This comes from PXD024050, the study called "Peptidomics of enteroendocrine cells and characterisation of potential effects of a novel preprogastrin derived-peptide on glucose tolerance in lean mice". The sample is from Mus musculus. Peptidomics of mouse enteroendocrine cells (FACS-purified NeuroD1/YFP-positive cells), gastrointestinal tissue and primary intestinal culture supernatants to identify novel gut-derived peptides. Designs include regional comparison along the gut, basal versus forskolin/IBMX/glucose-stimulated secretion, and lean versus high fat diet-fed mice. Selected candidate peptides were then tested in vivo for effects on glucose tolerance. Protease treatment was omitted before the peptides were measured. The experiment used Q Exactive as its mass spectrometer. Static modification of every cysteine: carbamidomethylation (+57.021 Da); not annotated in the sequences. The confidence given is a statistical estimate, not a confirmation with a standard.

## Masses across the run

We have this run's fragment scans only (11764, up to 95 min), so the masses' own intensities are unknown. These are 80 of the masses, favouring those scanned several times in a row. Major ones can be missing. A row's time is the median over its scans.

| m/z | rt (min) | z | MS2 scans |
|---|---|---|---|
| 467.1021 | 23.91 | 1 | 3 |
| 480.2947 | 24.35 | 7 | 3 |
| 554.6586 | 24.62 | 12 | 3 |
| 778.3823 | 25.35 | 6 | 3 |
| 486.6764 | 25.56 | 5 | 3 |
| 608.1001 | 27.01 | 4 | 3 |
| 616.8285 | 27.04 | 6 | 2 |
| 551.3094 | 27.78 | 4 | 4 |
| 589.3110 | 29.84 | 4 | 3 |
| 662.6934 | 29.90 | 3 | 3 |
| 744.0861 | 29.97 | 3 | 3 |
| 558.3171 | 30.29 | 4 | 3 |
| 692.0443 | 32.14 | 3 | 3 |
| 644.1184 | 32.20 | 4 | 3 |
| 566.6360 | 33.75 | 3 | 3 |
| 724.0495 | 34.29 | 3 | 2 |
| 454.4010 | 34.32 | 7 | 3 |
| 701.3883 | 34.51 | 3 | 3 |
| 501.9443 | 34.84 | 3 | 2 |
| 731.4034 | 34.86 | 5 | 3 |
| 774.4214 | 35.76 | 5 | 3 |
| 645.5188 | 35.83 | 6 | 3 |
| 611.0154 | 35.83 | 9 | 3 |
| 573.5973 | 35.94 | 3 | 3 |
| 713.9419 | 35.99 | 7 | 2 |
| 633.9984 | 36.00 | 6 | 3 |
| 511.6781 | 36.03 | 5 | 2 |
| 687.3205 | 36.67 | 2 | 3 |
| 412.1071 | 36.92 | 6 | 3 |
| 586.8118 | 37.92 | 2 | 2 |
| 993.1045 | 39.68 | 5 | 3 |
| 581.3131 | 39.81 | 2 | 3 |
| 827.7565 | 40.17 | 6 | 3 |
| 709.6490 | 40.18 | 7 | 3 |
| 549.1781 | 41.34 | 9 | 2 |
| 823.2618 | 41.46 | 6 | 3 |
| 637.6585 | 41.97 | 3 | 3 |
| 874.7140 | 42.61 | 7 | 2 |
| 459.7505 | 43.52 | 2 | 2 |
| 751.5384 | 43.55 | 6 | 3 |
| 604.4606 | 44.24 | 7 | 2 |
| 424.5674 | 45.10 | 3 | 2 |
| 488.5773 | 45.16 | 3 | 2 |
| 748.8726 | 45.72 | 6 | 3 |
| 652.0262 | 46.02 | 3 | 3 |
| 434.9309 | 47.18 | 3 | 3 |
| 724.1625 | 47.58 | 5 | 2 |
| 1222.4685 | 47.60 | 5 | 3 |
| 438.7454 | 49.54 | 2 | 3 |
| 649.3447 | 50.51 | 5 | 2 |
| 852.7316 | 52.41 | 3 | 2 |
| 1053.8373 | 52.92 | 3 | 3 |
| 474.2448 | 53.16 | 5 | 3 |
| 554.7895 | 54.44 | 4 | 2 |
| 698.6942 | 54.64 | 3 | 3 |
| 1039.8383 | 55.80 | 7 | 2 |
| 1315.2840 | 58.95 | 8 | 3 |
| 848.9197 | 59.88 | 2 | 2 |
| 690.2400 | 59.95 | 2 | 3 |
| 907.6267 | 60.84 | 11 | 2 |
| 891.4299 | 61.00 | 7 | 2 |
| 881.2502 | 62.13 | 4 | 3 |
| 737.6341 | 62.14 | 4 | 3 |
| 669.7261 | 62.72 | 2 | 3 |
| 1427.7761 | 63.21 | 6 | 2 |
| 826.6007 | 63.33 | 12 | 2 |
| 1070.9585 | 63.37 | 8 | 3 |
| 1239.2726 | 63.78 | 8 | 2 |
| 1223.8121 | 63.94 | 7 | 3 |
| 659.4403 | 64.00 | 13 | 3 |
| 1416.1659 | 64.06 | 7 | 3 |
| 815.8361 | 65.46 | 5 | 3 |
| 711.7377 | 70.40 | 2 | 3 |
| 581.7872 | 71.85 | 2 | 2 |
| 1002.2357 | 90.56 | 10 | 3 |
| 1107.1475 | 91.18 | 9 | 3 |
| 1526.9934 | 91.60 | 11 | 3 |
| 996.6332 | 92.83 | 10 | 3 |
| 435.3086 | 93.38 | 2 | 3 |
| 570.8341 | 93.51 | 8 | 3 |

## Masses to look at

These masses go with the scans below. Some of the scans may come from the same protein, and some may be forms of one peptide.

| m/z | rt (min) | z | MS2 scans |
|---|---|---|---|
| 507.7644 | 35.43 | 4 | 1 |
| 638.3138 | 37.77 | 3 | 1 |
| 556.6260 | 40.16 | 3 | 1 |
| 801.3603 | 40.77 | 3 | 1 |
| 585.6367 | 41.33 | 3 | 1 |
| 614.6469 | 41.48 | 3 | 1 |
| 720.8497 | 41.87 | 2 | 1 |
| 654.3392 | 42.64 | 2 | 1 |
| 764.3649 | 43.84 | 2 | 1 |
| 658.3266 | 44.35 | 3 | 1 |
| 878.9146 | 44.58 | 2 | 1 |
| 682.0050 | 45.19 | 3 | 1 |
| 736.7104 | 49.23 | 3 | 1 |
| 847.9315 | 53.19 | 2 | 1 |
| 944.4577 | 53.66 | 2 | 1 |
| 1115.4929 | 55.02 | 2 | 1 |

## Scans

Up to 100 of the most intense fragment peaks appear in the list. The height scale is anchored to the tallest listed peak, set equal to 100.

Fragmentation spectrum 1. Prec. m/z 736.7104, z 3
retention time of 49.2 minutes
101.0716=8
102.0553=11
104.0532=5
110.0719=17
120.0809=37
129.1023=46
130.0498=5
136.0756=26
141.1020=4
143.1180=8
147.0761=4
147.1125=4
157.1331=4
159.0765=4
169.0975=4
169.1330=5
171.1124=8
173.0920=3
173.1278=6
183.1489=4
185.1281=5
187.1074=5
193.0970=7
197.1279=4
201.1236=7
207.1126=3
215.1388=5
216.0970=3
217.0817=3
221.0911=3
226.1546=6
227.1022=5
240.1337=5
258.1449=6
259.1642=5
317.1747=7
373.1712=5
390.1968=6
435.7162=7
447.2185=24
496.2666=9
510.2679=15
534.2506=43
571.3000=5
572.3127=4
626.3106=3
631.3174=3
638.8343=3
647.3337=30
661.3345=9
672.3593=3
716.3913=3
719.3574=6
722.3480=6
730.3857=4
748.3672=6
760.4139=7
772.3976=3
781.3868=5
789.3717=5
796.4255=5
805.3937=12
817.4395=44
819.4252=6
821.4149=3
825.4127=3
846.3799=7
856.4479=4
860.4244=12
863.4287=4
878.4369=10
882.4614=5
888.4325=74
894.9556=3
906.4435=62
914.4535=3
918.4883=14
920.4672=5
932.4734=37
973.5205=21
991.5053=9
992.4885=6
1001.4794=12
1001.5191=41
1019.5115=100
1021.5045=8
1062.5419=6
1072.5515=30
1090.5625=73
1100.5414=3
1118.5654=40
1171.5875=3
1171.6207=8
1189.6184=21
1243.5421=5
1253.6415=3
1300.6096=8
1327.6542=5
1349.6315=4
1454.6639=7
Putative peptide: GVRGGSFSGTLAVSDGLLSGNEK
Match confidence: secure, 99%
Not ruled out: none
Protein: Keratin, type I cytoskeletal 19 (Krt19, P19001) (or a close relative)
Ions assigned: 147.1125 y1, 390.1968 y3, 447.2185 y4, 534.2506 y5, 647.3337 y6, 760.4139 y7, 817.4395 y8, 932.4734 y9, 1118.5654 y11, 661.3345 b7, 748.3672 b8, 805.3937 b9, 906.4435 b10, 510.2679 b11++, 1090.5625 b12, 1189.6184 b13, 638.8343 b14++, 258.1449 y2-H2O, 373.1712 y3-NH3, 914.4535 y9-H2O, 1001.4794 y10-H2O, 1171.5875 y12-H2O, 496.2666 b6-H2O, 888.4325 b10-H2O, 1001.5191 b11-H2O, 1072.5515 b12-H2O, 1171.6207 b13-H2O, 772.3976 b17-H2O++, 129.1023 a2, 143.1180 internal AV-CO, 157.1331 internal LA-CO, 159.0765 internal GT, 169.0975 internal VS-H2O, 171.1124 internal AV, 173.1278 internal LS-CO, 185.1281 internal LA, 187.1074 internal VS, 197.1279 internal TL-H2O, 201.1236 internal LS, 215.1388 internal TL, 102.0553 Imm-E, 120.0809 Imm-F

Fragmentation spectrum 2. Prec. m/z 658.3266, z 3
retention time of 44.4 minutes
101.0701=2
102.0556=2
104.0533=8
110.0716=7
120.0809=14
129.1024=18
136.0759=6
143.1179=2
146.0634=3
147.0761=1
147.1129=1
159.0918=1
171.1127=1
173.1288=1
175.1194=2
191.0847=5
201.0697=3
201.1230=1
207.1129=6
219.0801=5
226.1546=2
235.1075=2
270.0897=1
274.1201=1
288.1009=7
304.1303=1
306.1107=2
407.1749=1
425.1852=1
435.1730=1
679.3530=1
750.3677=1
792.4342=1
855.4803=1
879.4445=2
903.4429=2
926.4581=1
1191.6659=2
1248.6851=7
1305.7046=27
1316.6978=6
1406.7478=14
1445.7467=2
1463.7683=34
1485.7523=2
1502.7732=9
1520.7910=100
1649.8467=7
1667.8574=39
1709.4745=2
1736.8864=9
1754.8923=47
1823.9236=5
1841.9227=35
Putative peptide: MSSFGGTGGGSVRIGSGGVFR
Match confidence: secure, 99%
Not ruled out: none
Protein: Keratin, type I cytoskeletal 19 (Krt19, P19001) (or a close relative)
Ions assigned: 175.1194 y1, 679.3530 y7, 792.4342 y8, 1191.6659 y12, 1248.6851 y13, 1305.7046 y14, 1406.7478 y15, 1463.7683 y16, 1520.7910 y17, 1667.8574 y18, 1754.8923 y19, 1841.9227 y20, 219.0801 b2, 306.1107 b3, 1445.7467 y16-H2O, 1502.7732 y17-H2O, 1649.8467 y18-H2O, 1736.8864 y19-H2O, 1823.9236 y20-H2O, 201.0697 b2-H2O, 288.1009 b3-H2O, 435.1730 b4-H2O, 191.0847 a2, 143.1179 internal IG-CO, 171.1127 internal IG, 207.1129 internal SF-CO, 235.1075 internal SF, 104.0533 Imm-M, 120.0809 Imm-F

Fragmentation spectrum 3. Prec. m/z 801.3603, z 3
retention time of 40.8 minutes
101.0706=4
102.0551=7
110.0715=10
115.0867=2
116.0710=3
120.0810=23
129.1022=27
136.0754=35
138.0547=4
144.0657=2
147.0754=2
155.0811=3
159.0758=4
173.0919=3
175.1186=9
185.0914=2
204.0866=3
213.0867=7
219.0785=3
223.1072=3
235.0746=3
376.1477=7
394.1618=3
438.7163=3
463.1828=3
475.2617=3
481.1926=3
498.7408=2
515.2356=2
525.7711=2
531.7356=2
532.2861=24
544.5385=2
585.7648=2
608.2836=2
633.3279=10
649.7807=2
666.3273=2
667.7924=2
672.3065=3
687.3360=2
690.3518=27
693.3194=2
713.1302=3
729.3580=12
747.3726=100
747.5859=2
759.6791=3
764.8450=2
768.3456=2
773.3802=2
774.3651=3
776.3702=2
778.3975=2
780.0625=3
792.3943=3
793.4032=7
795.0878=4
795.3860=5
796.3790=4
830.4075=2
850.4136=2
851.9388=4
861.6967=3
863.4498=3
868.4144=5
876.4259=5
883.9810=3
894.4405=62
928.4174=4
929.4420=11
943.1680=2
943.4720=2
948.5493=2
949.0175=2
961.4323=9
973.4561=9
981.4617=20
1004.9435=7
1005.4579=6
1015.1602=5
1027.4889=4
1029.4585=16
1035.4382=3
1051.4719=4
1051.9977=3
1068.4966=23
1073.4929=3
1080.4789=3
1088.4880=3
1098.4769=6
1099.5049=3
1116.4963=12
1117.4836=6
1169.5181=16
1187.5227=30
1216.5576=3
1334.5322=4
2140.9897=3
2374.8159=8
Putative peptide: [Acetyl]-TSYSYRQTSAM[Oxidation]SSFGGTGGGSVR
Match confidence: secure, 99%
Not ruled out: none
Protein: Keratin, type I cytoskeletal 19 (Krt19, P19001) (or a close relative)
Ions assigned: 175.1186 y1, 475.2617 y5, 532.2861 y6, 633.3279 y7, 690.3518 y8, 747.3726 y9, 894.4405 y10, 981.4617 y11, 1068.4966 y12, 608.2836 y13++, 961.4323 y19++, 1004.9435 y20++, 144.0657 b1, 394.1618 b3, 481.1926 b4, 928.4174 b7, 1029.4585 b8, 515.2356 b8++, 1116.4963 b9, 1187.5227 b10, 667.7924 b11++, 729.3580 y9-H2O, 876.4259 y10-H2O, 438.7163 y10-H2O++, 1051.4719 y12-NH3, 929.4420 y19-CH4SO++, 213.0867 b2-H2O, 376.1477 b3-H2O, 463.1828 b4-H2O, 1098.4769 b9-H2O, 1169.5181 b10-H2O, 585.7648 b10-NH3++, 116.0710 a1, 159.0758 internal SA, 219.0785 internal AM[Oxidation], 235.0746 internal M[Oxidation]S, 101.0706 Imm-Q, 120.0810 Imm-F, 136.0754 Imm-Y

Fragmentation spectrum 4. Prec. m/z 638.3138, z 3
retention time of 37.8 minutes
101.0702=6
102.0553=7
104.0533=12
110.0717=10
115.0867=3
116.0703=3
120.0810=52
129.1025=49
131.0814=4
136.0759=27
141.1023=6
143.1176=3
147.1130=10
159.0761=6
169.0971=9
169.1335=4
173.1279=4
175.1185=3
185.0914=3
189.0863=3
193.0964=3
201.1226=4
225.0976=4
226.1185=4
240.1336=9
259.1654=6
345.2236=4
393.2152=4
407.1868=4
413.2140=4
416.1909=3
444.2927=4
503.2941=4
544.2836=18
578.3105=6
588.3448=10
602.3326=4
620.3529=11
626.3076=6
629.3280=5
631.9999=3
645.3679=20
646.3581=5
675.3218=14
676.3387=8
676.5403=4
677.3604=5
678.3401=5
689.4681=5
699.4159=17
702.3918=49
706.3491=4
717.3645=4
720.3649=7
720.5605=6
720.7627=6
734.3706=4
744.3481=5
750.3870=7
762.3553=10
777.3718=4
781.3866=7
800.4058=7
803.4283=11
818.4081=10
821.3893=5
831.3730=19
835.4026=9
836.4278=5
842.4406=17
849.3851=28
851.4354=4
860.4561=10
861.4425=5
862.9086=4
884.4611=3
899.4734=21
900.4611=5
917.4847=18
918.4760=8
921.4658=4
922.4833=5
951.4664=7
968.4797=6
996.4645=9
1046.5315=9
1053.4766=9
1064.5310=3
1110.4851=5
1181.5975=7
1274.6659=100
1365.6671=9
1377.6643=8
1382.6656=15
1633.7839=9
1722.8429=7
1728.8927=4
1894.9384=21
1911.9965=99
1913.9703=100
Putative peptide: RQTSAMSSFGGTGGGSVRIG
Match confidence: secure, 99%
Not ruled out: none
Protein: Keratin, type I cytoskeletal 19 (Krt19, P19001) (or a close relative)
Ions assigned: 345.2236 y3, 444.2927 y4, 588.3448 y6, 645.3679 y7, 702.3918 y8, 803.4283 y9, 860.4561 y10, 917.4847 y11, 544.2836 b5, 675.3218 b6, 762.3553 b7, 849.3851 b8, 996.4645 b9, 1053.4766 b10, 1110.4851 b11, 862.9086 b18++, 393.2152 y9-H2O++, 842.4406 y10-H2O, 899.4734 y11-H2O, 900.4611 y11-NH3, 1046.5315 y12-H2O, 744.3481 b7-H2O, 831.3730 b8-H2O, 416.1909 b8-H2O++, 821.3893 a8, 101.0702 Imm-Q, 104.0533 Imm-M, 120.0810 Imm-F

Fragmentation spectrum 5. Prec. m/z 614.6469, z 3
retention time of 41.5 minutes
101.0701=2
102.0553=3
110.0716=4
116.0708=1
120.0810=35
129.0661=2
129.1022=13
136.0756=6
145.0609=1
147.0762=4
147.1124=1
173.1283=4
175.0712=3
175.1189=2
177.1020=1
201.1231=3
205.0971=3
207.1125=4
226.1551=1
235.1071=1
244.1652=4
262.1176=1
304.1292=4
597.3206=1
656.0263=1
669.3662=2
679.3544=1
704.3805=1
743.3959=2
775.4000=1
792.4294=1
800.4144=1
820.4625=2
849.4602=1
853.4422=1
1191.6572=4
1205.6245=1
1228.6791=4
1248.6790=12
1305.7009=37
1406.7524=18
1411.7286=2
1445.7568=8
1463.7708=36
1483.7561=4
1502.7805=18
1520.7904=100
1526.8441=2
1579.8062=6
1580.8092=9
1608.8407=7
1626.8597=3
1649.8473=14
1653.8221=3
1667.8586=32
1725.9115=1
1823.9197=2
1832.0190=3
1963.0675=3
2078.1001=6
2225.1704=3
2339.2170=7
Against scan 2, the neutral mass is about 131.04 Da lighter. Recurring here: scan 2's y8, y12, y13, y14, y15, y16, y17 and y18. Shifted by that mass: scan 2's b3 to 175.0712 (b2 here).
Putative peptide: SSFGGTGGGSVRIGSGGVFR
Match confidence: secure, 99%
Not ruled out: none
Protein: Keratin, type I cytoskeletal 19 (Krt19, P19001) (or a close relative)
Ions assigned: 175.1189 y1, 679.3544 y7, 792.4294 y8, 1191.6572 y12, 1248.6790 y13, 1305.7009 y14, 1406.7524 y15, 1463.7708 y16, 1520.7904 y17, 1667.8586 y18, 175.0712 b2, 1445.7568 y16-H2O, 1502.7805 y17-H2O, 1649.8473 y18-H2O, 304.1292 b3-H2O, 147.0762 a2, 145.0609 internal GS, 177.1020 internal FG-CO, 205.0971 internal FG, 207.1125 internal SF-CO, 235.1071 internal SF, 262.1176 internal FGG, 120.0810 Imm-F

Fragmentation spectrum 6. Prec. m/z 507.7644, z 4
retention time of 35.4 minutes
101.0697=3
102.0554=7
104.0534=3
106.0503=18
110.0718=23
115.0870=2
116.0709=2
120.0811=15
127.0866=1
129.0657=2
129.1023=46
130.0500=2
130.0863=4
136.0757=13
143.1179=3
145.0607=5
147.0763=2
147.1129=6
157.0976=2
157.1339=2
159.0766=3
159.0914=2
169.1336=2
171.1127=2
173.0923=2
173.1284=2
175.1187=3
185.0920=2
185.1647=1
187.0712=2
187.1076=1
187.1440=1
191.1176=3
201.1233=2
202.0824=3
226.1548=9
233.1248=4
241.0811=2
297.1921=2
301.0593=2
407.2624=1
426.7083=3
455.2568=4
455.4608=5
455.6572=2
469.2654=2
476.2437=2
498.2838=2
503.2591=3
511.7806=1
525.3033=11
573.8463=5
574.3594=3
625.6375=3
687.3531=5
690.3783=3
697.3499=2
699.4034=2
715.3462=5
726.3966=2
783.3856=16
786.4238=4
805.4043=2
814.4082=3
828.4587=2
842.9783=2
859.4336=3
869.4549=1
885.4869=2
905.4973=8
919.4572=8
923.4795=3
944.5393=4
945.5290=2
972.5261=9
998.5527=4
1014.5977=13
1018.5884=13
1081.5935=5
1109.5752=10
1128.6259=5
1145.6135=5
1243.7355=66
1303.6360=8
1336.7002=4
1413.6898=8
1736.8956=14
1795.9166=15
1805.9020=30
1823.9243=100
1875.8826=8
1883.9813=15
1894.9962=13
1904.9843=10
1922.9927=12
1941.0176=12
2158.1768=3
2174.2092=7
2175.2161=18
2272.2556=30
Putative peptide: SGGVFRAPSIHGGSGGRGVSVS
Match confidence: probable, 90%
Not ruled out: none
Protein: Keratin, type I cytoskeletal 19 (Krt19, P19001) (or a close relative)
Ions assigned: 106.0503 y1, 919.4572 y11, 1883.9813 y20, 1941.0176 y21, 145.0607 b2, 202.0824 b3, 859.4336 b9, 972.5261 b10, 1109.5752 b11, 1736.8956 b19, 1823.9243 b20, 1922.9927 b21, 187.1076 y2-H2O, 1805.9020 b20-H2O, 1904.9843 b21-H2O, 1081.5935 a11, 1894.9962 a21, 503.2591 precursor-H2O++++, 110.0718 Imm-H, 120.0811 Imm-F

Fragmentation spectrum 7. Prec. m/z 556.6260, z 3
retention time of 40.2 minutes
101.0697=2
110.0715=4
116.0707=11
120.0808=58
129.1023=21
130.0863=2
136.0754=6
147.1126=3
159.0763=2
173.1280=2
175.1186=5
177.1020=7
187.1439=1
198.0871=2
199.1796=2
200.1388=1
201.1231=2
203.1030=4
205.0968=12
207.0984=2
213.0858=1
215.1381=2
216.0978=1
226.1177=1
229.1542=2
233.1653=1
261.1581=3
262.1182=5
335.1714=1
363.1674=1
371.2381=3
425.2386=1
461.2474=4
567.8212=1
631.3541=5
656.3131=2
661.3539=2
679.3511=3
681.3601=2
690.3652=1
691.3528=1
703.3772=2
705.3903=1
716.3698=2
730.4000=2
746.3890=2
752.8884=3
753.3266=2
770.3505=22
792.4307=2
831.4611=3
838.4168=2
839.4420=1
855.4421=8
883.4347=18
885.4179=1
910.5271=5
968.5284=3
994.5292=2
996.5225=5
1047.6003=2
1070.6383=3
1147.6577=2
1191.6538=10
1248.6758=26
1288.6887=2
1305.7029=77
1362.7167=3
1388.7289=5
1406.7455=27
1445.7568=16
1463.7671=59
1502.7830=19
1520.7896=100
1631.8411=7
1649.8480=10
Against scan 5, this peptide measures about 174.06 Da lighter. Shared peaks include scan 5's y7, y8, y12, y13, y14, y15, y16 and y17.
Putative peptide: FGGTGGGSVRIGSGGVFR
Match confidence: secure, 99%
Not ruled out: none
Protein: Keratin, type I cytoskeletal 19 (Krt19, P19001) (or a close relative)
Ions assigned: 175.1186 y1, 679.3511 y7, 792.4307 y8, 1047.6003 y10, 567.8212 y11++, 1191.6538 y12, 1248.6758 y13, 1305.7029 y14, 1406.7455 y15, 1463.7671 y16, 1520.7896 y17, 205.0968 b2, 262.1182 b3, 363.1674 b4, 461.2474 y4-NH3, 1388.7289 y15-H2O, 1445.7568 y16-H2O, 1502.7830 y17-H2O, 177.1020 a2, 335.1714 a4, 159.0763 internal GT, 198.0871 internal GGT-H2O, 216.0978 internal GGT, 120.0808 Imm-F

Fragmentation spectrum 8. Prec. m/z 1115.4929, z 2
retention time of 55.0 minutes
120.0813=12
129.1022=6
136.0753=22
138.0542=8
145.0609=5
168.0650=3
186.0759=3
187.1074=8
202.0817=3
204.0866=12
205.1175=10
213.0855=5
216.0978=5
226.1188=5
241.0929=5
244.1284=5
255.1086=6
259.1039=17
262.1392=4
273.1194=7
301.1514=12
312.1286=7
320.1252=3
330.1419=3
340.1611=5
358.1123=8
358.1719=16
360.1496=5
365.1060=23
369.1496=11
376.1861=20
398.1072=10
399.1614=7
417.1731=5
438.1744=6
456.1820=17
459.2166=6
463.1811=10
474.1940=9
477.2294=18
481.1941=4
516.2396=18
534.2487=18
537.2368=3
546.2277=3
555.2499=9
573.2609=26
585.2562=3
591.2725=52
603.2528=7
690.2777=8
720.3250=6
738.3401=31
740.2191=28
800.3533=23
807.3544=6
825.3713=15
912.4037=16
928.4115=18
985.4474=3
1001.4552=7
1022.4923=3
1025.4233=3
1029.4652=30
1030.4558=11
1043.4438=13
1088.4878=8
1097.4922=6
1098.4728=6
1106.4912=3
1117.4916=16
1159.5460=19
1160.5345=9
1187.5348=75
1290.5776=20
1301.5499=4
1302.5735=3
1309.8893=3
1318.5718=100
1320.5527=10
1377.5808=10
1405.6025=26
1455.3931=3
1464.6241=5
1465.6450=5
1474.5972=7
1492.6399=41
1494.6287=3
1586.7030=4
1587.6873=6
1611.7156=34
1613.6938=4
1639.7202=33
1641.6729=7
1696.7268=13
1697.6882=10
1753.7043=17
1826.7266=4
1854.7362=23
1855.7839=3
Compared with scan 3, this peptide measures about 172.09 Da lighter. Shared peaks include that scan's b4, b7, b8 and b10.
Putative peptide: [Acetyl]-TSYSYRQTSAMSSFGGTGGGSV
Match confidence: secure, 99%
Not ruled out: none
Protein: Keratin, type I cytoskeletal 19 (Krt19, P19001) (or a close relative)
Ions assigned: 205.1175 y2, 262.1392 y3, 376.1861 y5, 477.2294 y6, 534.2487 y7, 591.2725 y8, 738.3401 y9, 825.3713 y10, 912.4037 y11, 1043.4438 y12, 1302.5735 y15, 1586.7030 y17, 481.1941 b4, 800.3533 b6, 928.4115 b7, 1029.4652 b8, 1187.5348 b10, 1318.5718 b11, 1405.6025 b12, 1492.6399 b13, 1639.7202 b14, 1696.7268 b15, 187.1074 y2-H2O, 244.1284 y3-H2O, 301.1514 y4-H2O, 358.1719 y5-H2O, 459.2166 y6-H2O, 516.2396 y7-H2O, 573.2609 y8-H2O, 720.3250 y9-H2O, 807.3544 y10-H2O, 1025.4233 y12-H2O, 213.0855 b2-H2O, 463.1811 b4-H2O, 1098.4728 b9-H2O, 1301.5499 b11-NH3, 1290.5776 a11, 1611.7156 a14, 1106.4912 precursor-H2O++, 145.0609 internal GS, 202.0817 internal GGS, 216.0978 internal GGT, 259.1039 internal GGGS, 273.1194 internal GGTG, 120.0813 Imm-F, 136.0753 Imm-Y

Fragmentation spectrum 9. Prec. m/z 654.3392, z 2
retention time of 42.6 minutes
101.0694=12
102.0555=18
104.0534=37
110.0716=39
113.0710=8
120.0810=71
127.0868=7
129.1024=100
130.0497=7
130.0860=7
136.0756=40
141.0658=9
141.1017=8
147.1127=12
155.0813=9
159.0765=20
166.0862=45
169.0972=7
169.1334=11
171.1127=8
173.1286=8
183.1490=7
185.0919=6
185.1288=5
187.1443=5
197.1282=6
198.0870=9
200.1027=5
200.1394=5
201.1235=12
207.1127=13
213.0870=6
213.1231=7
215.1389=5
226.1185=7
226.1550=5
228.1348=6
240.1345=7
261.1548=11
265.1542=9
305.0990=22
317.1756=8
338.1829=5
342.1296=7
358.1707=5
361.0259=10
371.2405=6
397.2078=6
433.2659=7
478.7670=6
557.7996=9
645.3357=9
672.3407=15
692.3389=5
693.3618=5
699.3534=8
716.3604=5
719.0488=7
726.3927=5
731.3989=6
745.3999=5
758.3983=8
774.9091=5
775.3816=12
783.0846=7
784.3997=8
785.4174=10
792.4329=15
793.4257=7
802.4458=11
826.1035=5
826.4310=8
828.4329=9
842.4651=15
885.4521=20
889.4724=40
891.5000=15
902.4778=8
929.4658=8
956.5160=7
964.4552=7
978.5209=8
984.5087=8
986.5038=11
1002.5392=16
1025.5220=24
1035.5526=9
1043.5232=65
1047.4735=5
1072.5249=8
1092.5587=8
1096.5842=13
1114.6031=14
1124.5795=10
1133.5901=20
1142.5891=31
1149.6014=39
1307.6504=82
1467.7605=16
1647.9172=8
Putative peptide: GTGGGSVRIGSGGVF
Match confidence: secure, 99%
Not ruled out: none
Protein: Keratin, type I cytoskeletal 19 (Krt19, P19001) (or a close relative)
Ions assigned: 166.0862 y1, 265.1542 y2, 792.4329 y8, 891.5000 y9, 978.5209 y10, 1035.5526 y11, 1092.5587 y12, 1149.6014 y13, 159.0765 b2, 672.3407 b8, 785.4174 b9, 929.4658 b11, 986.5038 b12, 1043.5232 b13, 1142.5891 b14, 141.0658 b2-H2O, 198.0870 b3-H2O, 1025.5220 b13-H2O, 1124.5795 b14-H2O, 645.3357 precursor-H2O++, 120.0810 Imm-F

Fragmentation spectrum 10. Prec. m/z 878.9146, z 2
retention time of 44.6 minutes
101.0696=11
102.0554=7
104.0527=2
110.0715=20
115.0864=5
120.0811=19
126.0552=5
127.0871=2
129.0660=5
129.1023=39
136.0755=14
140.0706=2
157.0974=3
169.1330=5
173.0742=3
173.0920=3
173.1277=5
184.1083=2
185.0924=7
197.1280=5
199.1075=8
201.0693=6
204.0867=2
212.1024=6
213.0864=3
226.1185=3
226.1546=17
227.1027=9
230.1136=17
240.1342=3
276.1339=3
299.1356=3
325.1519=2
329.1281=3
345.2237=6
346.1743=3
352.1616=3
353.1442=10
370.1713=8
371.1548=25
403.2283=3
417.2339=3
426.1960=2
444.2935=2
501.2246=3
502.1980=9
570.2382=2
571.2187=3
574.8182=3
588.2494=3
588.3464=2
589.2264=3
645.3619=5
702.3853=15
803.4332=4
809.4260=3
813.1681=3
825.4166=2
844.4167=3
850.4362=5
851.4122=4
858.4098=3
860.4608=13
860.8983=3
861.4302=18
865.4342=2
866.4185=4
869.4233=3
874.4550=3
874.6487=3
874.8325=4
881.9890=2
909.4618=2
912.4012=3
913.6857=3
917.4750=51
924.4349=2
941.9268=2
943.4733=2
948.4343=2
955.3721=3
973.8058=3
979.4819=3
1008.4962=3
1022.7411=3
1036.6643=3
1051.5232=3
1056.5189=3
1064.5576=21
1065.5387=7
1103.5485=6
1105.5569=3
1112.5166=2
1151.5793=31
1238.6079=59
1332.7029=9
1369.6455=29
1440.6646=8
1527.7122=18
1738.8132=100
Compared with scan 4, the neutral mass is about 156.10 Da lighter. The peaks in common include scan 4's y3, y4, y6, y7, y8, y9, y10 and y11.
Putative peptide: QTSAMSSFGGTGGGSVRIG
Match confidence: secure, 99%
Not ruled out: none
Protein: Keratin, type I cytoskeletal 19 (Krt19, P19001) (or a close relative)
Ions assigned: 345.2237 y3, 444.2935 y4, 588.3464 y6, 645.3619 y7, 702.3853 y8, 803.4332 y9, 860.4608 y10, 917.4750 y11, 1064.5576 y12, 1151.5793 y13, 1238.6079 y14, 1369.6455 y15, 1440.6646 y16, 1527.7122 y17, 230.1136 b2, 212.1024 b2-H2O, 213.0864 b2-NH3, 299.1356 b3-H2O, 370.1713 b4-H2O, 371.1548 b4-NH3, 502.1980 b5-NH3, 588.2494 b6-H2O, 589.2264 b6-NH3, 101.0696 a1, 104.0527 Imm-M, 120.0811 Imm-F

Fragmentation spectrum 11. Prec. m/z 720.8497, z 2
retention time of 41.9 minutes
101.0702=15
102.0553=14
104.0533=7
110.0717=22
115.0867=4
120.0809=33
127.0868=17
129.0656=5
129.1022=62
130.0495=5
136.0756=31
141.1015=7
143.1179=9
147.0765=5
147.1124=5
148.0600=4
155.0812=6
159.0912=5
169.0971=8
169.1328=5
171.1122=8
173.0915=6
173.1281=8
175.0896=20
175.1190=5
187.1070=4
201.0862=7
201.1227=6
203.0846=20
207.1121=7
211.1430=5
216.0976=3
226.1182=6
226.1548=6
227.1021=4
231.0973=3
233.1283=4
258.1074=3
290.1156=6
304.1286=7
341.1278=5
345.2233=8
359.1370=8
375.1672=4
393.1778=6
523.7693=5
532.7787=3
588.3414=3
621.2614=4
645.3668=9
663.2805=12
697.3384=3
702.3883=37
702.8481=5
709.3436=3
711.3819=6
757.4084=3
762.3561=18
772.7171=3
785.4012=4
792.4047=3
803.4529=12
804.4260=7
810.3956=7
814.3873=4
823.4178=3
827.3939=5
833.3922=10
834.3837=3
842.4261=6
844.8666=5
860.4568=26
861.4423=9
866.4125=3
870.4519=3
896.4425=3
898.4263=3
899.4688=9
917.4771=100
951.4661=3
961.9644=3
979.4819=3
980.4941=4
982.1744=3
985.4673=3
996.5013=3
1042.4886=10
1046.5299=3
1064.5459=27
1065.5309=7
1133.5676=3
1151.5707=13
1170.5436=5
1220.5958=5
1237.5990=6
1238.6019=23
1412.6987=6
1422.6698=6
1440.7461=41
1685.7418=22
Relative to scan 10, the neutral mass is about 316.13 Da lighter. The peaks in common include scan 10's y6, y7, y8, y10, y11, y12, y13 and y14.
Putative peptide: AMSSFGGTGGGSVRIG
Match confidence: secure, 99%
Not ruled out: none
Protein: Keratin, type I cytoskeletal 19 (Krt19, P19001) (or a close relative)
Ions assigned: 345.2233 y3, 588.3414 y6, 645.3668 y7, 702.3883 y8, 860.4568 y10, 917.4771 y11, 1064.5459 y12, 532.7787 y12++, 1151.5707 y13, 1238.6019 y14, 203.0846 b2, 290.1156 b3, 171.1122 y2-H2O, 899.4688 y11-H2O, 1046.5299 y12-H2O, 523.7693 y12-H2O++, 1133.5676 y13-H2O, 1220.5958 y14-H2O, 359.1370 b4-H2O, 175.0896 a2, 216.0976 internal GGT, 104.0533 Imm-M, 120.0809 Imm-F

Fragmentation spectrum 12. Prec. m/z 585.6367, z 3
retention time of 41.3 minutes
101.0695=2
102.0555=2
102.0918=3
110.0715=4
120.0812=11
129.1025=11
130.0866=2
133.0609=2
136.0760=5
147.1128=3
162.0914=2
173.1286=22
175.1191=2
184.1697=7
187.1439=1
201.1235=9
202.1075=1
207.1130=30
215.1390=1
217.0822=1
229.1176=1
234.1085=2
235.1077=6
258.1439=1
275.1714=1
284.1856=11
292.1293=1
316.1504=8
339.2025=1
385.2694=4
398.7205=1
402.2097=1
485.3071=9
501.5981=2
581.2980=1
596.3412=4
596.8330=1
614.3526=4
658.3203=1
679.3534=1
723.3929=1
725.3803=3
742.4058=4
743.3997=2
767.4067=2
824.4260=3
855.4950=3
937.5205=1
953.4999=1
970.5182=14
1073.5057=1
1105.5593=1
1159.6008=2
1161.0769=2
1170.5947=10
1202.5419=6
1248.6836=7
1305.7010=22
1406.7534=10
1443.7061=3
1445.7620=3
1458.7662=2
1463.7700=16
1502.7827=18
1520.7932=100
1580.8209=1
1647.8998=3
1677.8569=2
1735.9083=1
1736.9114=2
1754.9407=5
Against scan 5, the neutral mass is about 87.03 Da lighter. Shared peaks include that scan's y1, y7, y13, y14, y15, y16 and y17.
Putative peptide: SFGGTGGGSVRIGSGGVFR
Match confidence: probable, 90%
Not ruled out: none
Protein: Keratin, type I cytoskeletal 19 (Krt19, P19001) (or a close relative)
Ions assigned: 175.1191 y1, 679.3534 y7, 1248.6836 y13, 1305.7010 y14, 1406.7534 y15, 1463.7700 y16, 1520.7932 y17, 235.1077 b2, 292.1293 b3, 1445.7620 y16-H2O, 1502.7827 y17-H2O, 207.1130 a2, 258.1439 internal IGS, 120.0812 Imm-F

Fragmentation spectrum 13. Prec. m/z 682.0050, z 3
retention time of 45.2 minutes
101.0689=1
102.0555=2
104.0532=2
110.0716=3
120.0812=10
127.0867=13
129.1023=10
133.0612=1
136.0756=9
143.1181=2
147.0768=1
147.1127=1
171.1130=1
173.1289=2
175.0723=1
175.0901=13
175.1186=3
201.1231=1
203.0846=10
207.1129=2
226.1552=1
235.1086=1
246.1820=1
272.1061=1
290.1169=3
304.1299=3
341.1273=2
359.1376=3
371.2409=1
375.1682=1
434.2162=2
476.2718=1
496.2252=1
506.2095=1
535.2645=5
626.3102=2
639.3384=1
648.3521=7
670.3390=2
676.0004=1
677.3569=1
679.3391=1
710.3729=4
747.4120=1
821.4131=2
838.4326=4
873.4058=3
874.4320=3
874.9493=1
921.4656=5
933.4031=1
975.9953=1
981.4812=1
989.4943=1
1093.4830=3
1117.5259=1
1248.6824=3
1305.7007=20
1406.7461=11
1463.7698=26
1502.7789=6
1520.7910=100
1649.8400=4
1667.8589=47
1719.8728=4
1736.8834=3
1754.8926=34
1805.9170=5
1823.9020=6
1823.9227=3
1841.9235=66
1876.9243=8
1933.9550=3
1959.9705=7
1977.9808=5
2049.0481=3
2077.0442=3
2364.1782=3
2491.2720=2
Compared with scan 2, this peptide measures about 71.04 Da heavier. Recurring here: that scan's y13, y14, y15, y16, y17, y18, y19 and y20. Shifted by that mass: scan 2's b2 to 290.1169 (b3 here).
Putative peptide: AMSSFGGTGGGSVRIGSGGVFR
Match confidence: probable, 90%
Not ruled out: none
Protein: Keratin, type I cytoskeletal 19 (Krt19, P19001) (or a close relative)
Ions assigned: 175.1186 y1, 1248.6824 y13, 1305.7007 y14, 1406.7461 y15, 1463.7698 y16, 1520.7910 y17, 1667.8589 y18, 1754.8926 y19, 1841.9235 y20, 921.4656 y20++, 203.0846 b2, 290.1169 b3, 1502.7789 y17-H2O, 1649.8400 y18-H2O, 1736.8834 y19-H2O, 1823.9227 y20-H2O, 272.1061 b3-H2O, 359.1376 b4-H2O, 506.2095 b5-H2O, 175.0901 a2, 676.0004 precursor-H2O+++, 143.1181 internal IG-CO, 147.0768 internal SS-CO, 171.1130 internal IG, 175.0723 internal SS, 207.1129 internal SF-CO, 235.1086 internal SF, 104.0532 Imm-M, 120.0812 Imm-F

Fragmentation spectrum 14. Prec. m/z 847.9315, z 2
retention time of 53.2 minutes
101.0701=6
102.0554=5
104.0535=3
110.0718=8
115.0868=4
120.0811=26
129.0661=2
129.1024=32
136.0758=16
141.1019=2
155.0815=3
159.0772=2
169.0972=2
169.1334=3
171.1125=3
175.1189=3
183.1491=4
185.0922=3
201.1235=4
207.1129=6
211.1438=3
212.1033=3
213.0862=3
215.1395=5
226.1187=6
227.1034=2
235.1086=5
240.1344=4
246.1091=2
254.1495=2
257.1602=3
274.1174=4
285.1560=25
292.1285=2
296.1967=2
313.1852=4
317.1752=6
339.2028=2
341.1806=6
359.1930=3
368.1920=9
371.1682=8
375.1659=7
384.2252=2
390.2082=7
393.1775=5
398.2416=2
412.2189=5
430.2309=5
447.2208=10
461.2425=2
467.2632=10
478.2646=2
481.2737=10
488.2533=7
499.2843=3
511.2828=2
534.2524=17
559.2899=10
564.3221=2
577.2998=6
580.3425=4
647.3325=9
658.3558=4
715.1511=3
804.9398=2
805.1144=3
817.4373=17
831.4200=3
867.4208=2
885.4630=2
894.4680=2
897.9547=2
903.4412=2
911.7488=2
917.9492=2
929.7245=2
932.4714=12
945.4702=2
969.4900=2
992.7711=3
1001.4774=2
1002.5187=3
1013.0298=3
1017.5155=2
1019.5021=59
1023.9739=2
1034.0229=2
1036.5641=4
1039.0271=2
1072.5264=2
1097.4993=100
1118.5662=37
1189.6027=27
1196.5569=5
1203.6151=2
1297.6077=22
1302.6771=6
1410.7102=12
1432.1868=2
Relative to scan 1, the neutral mass is about 513.26 Da lighter. Shared peaks include scan 1's y4, y5, y6, y8, y9 and y11. Moved by the same mass: scan 1's b8 to 235.1086 (b2 here), b9 to 292.1285 (b3 here), b10 to 393.1775 (b4 here), b12 to 577.2998 (b6 here).
Putative peptide: FSGTLAVSDGLLSGNEK
Match confidence: secure, 99%
Not ruled out: none
Protein: Keratin, type I cytoskeletal 19 (Krt19, P19001) (or a close relative)
Ions assigned: 447.2208 y4, 534.2524 y5, 647.3325 y6, 817.4373 y8, 932.4714 y9, 1019.5021 y10, 1118.5662 y11, 1189.6027 y12, 1302.6771 y13, 235.1086 b2, 292.1285 b3, 393.1775 b4, 577.2998 b6, 129.1024 y1-H2O, 1001.4774 y10-H2O, 274.1174 b3-H2O, 375.1659 b4-H2O, 488.2533 b5-H2O, 559.2899 b6-H2O, 658.3558 b7-H2O, 207.1129 a2, 246.1091 internal SGT, 359.1930 internal SGTL, 102.0554 Imm-E, 120.0811 Imm-F

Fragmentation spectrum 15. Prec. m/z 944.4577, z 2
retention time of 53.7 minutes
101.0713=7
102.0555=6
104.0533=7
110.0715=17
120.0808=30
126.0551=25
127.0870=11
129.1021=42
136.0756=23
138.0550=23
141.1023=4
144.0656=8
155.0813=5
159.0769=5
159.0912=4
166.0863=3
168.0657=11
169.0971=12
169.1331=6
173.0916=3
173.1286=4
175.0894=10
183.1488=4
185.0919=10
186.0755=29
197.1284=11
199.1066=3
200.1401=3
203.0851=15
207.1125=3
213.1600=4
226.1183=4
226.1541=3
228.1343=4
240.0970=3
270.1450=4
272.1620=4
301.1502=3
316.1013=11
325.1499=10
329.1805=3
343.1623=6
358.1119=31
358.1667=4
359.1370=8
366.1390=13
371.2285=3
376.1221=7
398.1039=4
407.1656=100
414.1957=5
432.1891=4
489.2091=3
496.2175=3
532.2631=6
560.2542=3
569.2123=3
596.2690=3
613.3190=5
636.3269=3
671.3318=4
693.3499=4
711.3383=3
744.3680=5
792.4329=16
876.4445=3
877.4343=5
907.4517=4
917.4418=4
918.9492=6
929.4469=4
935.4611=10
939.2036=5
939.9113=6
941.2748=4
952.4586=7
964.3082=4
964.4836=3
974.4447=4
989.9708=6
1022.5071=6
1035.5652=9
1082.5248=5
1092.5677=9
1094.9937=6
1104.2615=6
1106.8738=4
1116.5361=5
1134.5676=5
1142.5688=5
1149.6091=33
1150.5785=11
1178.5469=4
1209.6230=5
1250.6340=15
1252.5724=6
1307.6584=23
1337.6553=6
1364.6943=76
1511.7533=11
Relative to scan 13, the neutral mass is about 156.09 Da lighter. Recurring here: that scan's b2. Moved by the same mass: that scan's y13 to 1092.5677 (y12 here), y14 to 1149.6091 (y13 here), y15 to 1250.6340 (y14 here), y16 to 1307.6584 (y15 here), y17 to 1364.6943 (y16 here).
Putative peptide: AMSSFGGTGGGSVRIGSGGVF
Match confidence: secure, 99%
Not ruled out: none
Protein: Keratin, type I cytoskeletal 19 (Krt19, P19001) (or a close relative)
Ions assigned: 166.0863 y1, 636.3269 y7, 792.4329 y8, 1035.5652 y11, 1092.5677 y12, 1149.6091 y13, 1250.6340 y14, 1307.6584 y15, 1364.6943 y16, 1511.7533 y17, 203.0851 b2, 1252.5724 b14, 359.1370 b4-H2O, 175.0894 a2, 935.4611 precursor-H2O++, 301.1502 internal GGSV, 104.0533 Imm-M, 120.0808 Imm-F

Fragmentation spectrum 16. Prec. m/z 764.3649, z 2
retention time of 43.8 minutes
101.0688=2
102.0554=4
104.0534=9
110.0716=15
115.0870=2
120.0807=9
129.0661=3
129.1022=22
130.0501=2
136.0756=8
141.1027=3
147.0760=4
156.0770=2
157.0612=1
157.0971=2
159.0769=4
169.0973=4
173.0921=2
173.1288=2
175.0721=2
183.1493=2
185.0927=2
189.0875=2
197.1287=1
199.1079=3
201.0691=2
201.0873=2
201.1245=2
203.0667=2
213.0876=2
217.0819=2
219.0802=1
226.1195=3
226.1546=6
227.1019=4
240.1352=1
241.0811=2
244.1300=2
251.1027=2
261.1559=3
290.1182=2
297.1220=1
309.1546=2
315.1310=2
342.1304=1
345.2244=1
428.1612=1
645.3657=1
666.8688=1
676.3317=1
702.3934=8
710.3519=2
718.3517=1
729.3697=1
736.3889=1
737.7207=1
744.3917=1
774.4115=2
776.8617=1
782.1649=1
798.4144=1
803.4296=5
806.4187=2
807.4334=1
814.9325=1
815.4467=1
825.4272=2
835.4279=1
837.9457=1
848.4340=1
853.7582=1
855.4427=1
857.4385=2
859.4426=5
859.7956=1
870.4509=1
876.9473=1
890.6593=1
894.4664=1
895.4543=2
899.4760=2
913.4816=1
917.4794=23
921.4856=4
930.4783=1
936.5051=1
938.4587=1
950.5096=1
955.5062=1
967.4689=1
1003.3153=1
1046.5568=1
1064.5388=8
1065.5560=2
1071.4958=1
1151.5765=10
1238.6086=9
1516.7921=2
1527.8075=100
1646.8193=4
Compared with scan 11, the neutral mass is about 87.03 Da heavier. Shared peaks include that scan's y3, y7, y8, y11, y12, y13 and y14. Shifted by that mass: that scan's b2 to 290.1182 (b3 here).
Putative peptide: SAMSSFGGTGGGSVRIG
Match confidence: secure, 99%
Not ruled out: none
Protein: Keratin, type I cytoskeletal 19 (Krt19, P19001) (or a close relative)
Ions assigned: 345.2244 y3, 645.3657 y7, 702.3934 y8, 803.4296 y9, 917.4794 y11, 1064.5388 y12, 1151.5765 y13, 1238.6086 y14, 159.0769 b2, 290.1182 b3, 899.4760 y11-H2O, 1046.5568 y12-H2O, 676.3317 y15-H2O++, 226.1195 internal GSV-H2O, 244.1300 internal GSV, 104.0534 Imm-M, 120.0807 Imm-F

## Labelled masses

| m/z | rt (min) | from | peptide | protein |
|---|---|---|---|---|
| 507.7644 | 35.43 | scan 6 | SGGVFRAPSIHGGSGGRGVSVS | Krt19 (or a close relative) |
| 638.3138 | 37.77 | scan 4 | RQTSAMSSFGGTGGGSVRIG | Krt19 (or a close relative) |
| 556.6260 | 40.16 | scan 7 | FGGTGGGSVRIGSGGVFR | Krt19 (or a close relative) |
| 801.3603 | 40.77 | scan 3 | [Acetyl]-TSYSYRQTSAM[Oxidation]SSFGGTGGGSVR | Krt19 (or a close relative) |
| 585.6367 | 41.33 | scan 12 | SFGGTGGGSVRIGSGGVFR | Krt19 (or a close relative) |
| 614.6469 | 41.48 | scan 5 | SSFGGTGGGSVRIGSGGVFR | Krt19 (or a close relative) |
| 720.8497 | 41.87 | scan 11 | AMSSFGGTGGGSVRIG | Krt19 (or a close relative) |
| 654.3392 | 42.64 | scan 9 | GTGGGSVRIGSGGVF | Krt19 (or a close relative) |
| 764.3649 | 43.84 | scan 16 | SAMSSFGGTGGGSVRIG | Krt19 (or a close relative) |
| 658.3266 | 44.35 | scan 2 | MSSFGGTGGGSVRIGSGGVFR | Krt19 (or a close relative) |
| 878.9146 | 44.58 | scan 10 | QTSAMSSFGGTGGGSVRIG | Krt19 (or a close relative) |
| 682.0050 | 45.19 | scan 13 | AMSSFGGTGGGSVRIGSGGVFR | Krt19 (or a close relative) |
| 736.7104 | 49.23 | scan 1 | GVRGGSFSGTLAVSDGLLSGNEK | Krt19 (or a close relative) |
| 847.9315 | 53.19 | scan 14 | FSGTLAVSDGLLSGNEK | Krt19 (or a close relative) |
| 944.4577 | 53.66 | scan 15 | AMSSFGGTGGGSVRIGSGGVF | Krt19 (or a close relative) |
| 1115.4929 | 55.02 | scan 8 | [Acetyl]-TSYSYRQTSAMSSFGGTGGGSV | Krt19 (or a close relative) |

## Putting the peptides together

- Scans 1, 2, 3, 4, 5, 6, 7, 8, 9, 10, 11, 12, 13, 14, 15 and 16: 16 peptides of Keratin, type I cytoskeletal 19 (Krt19, P19001). These scans cover residues 2-48 and 62-84 of its 403 residues.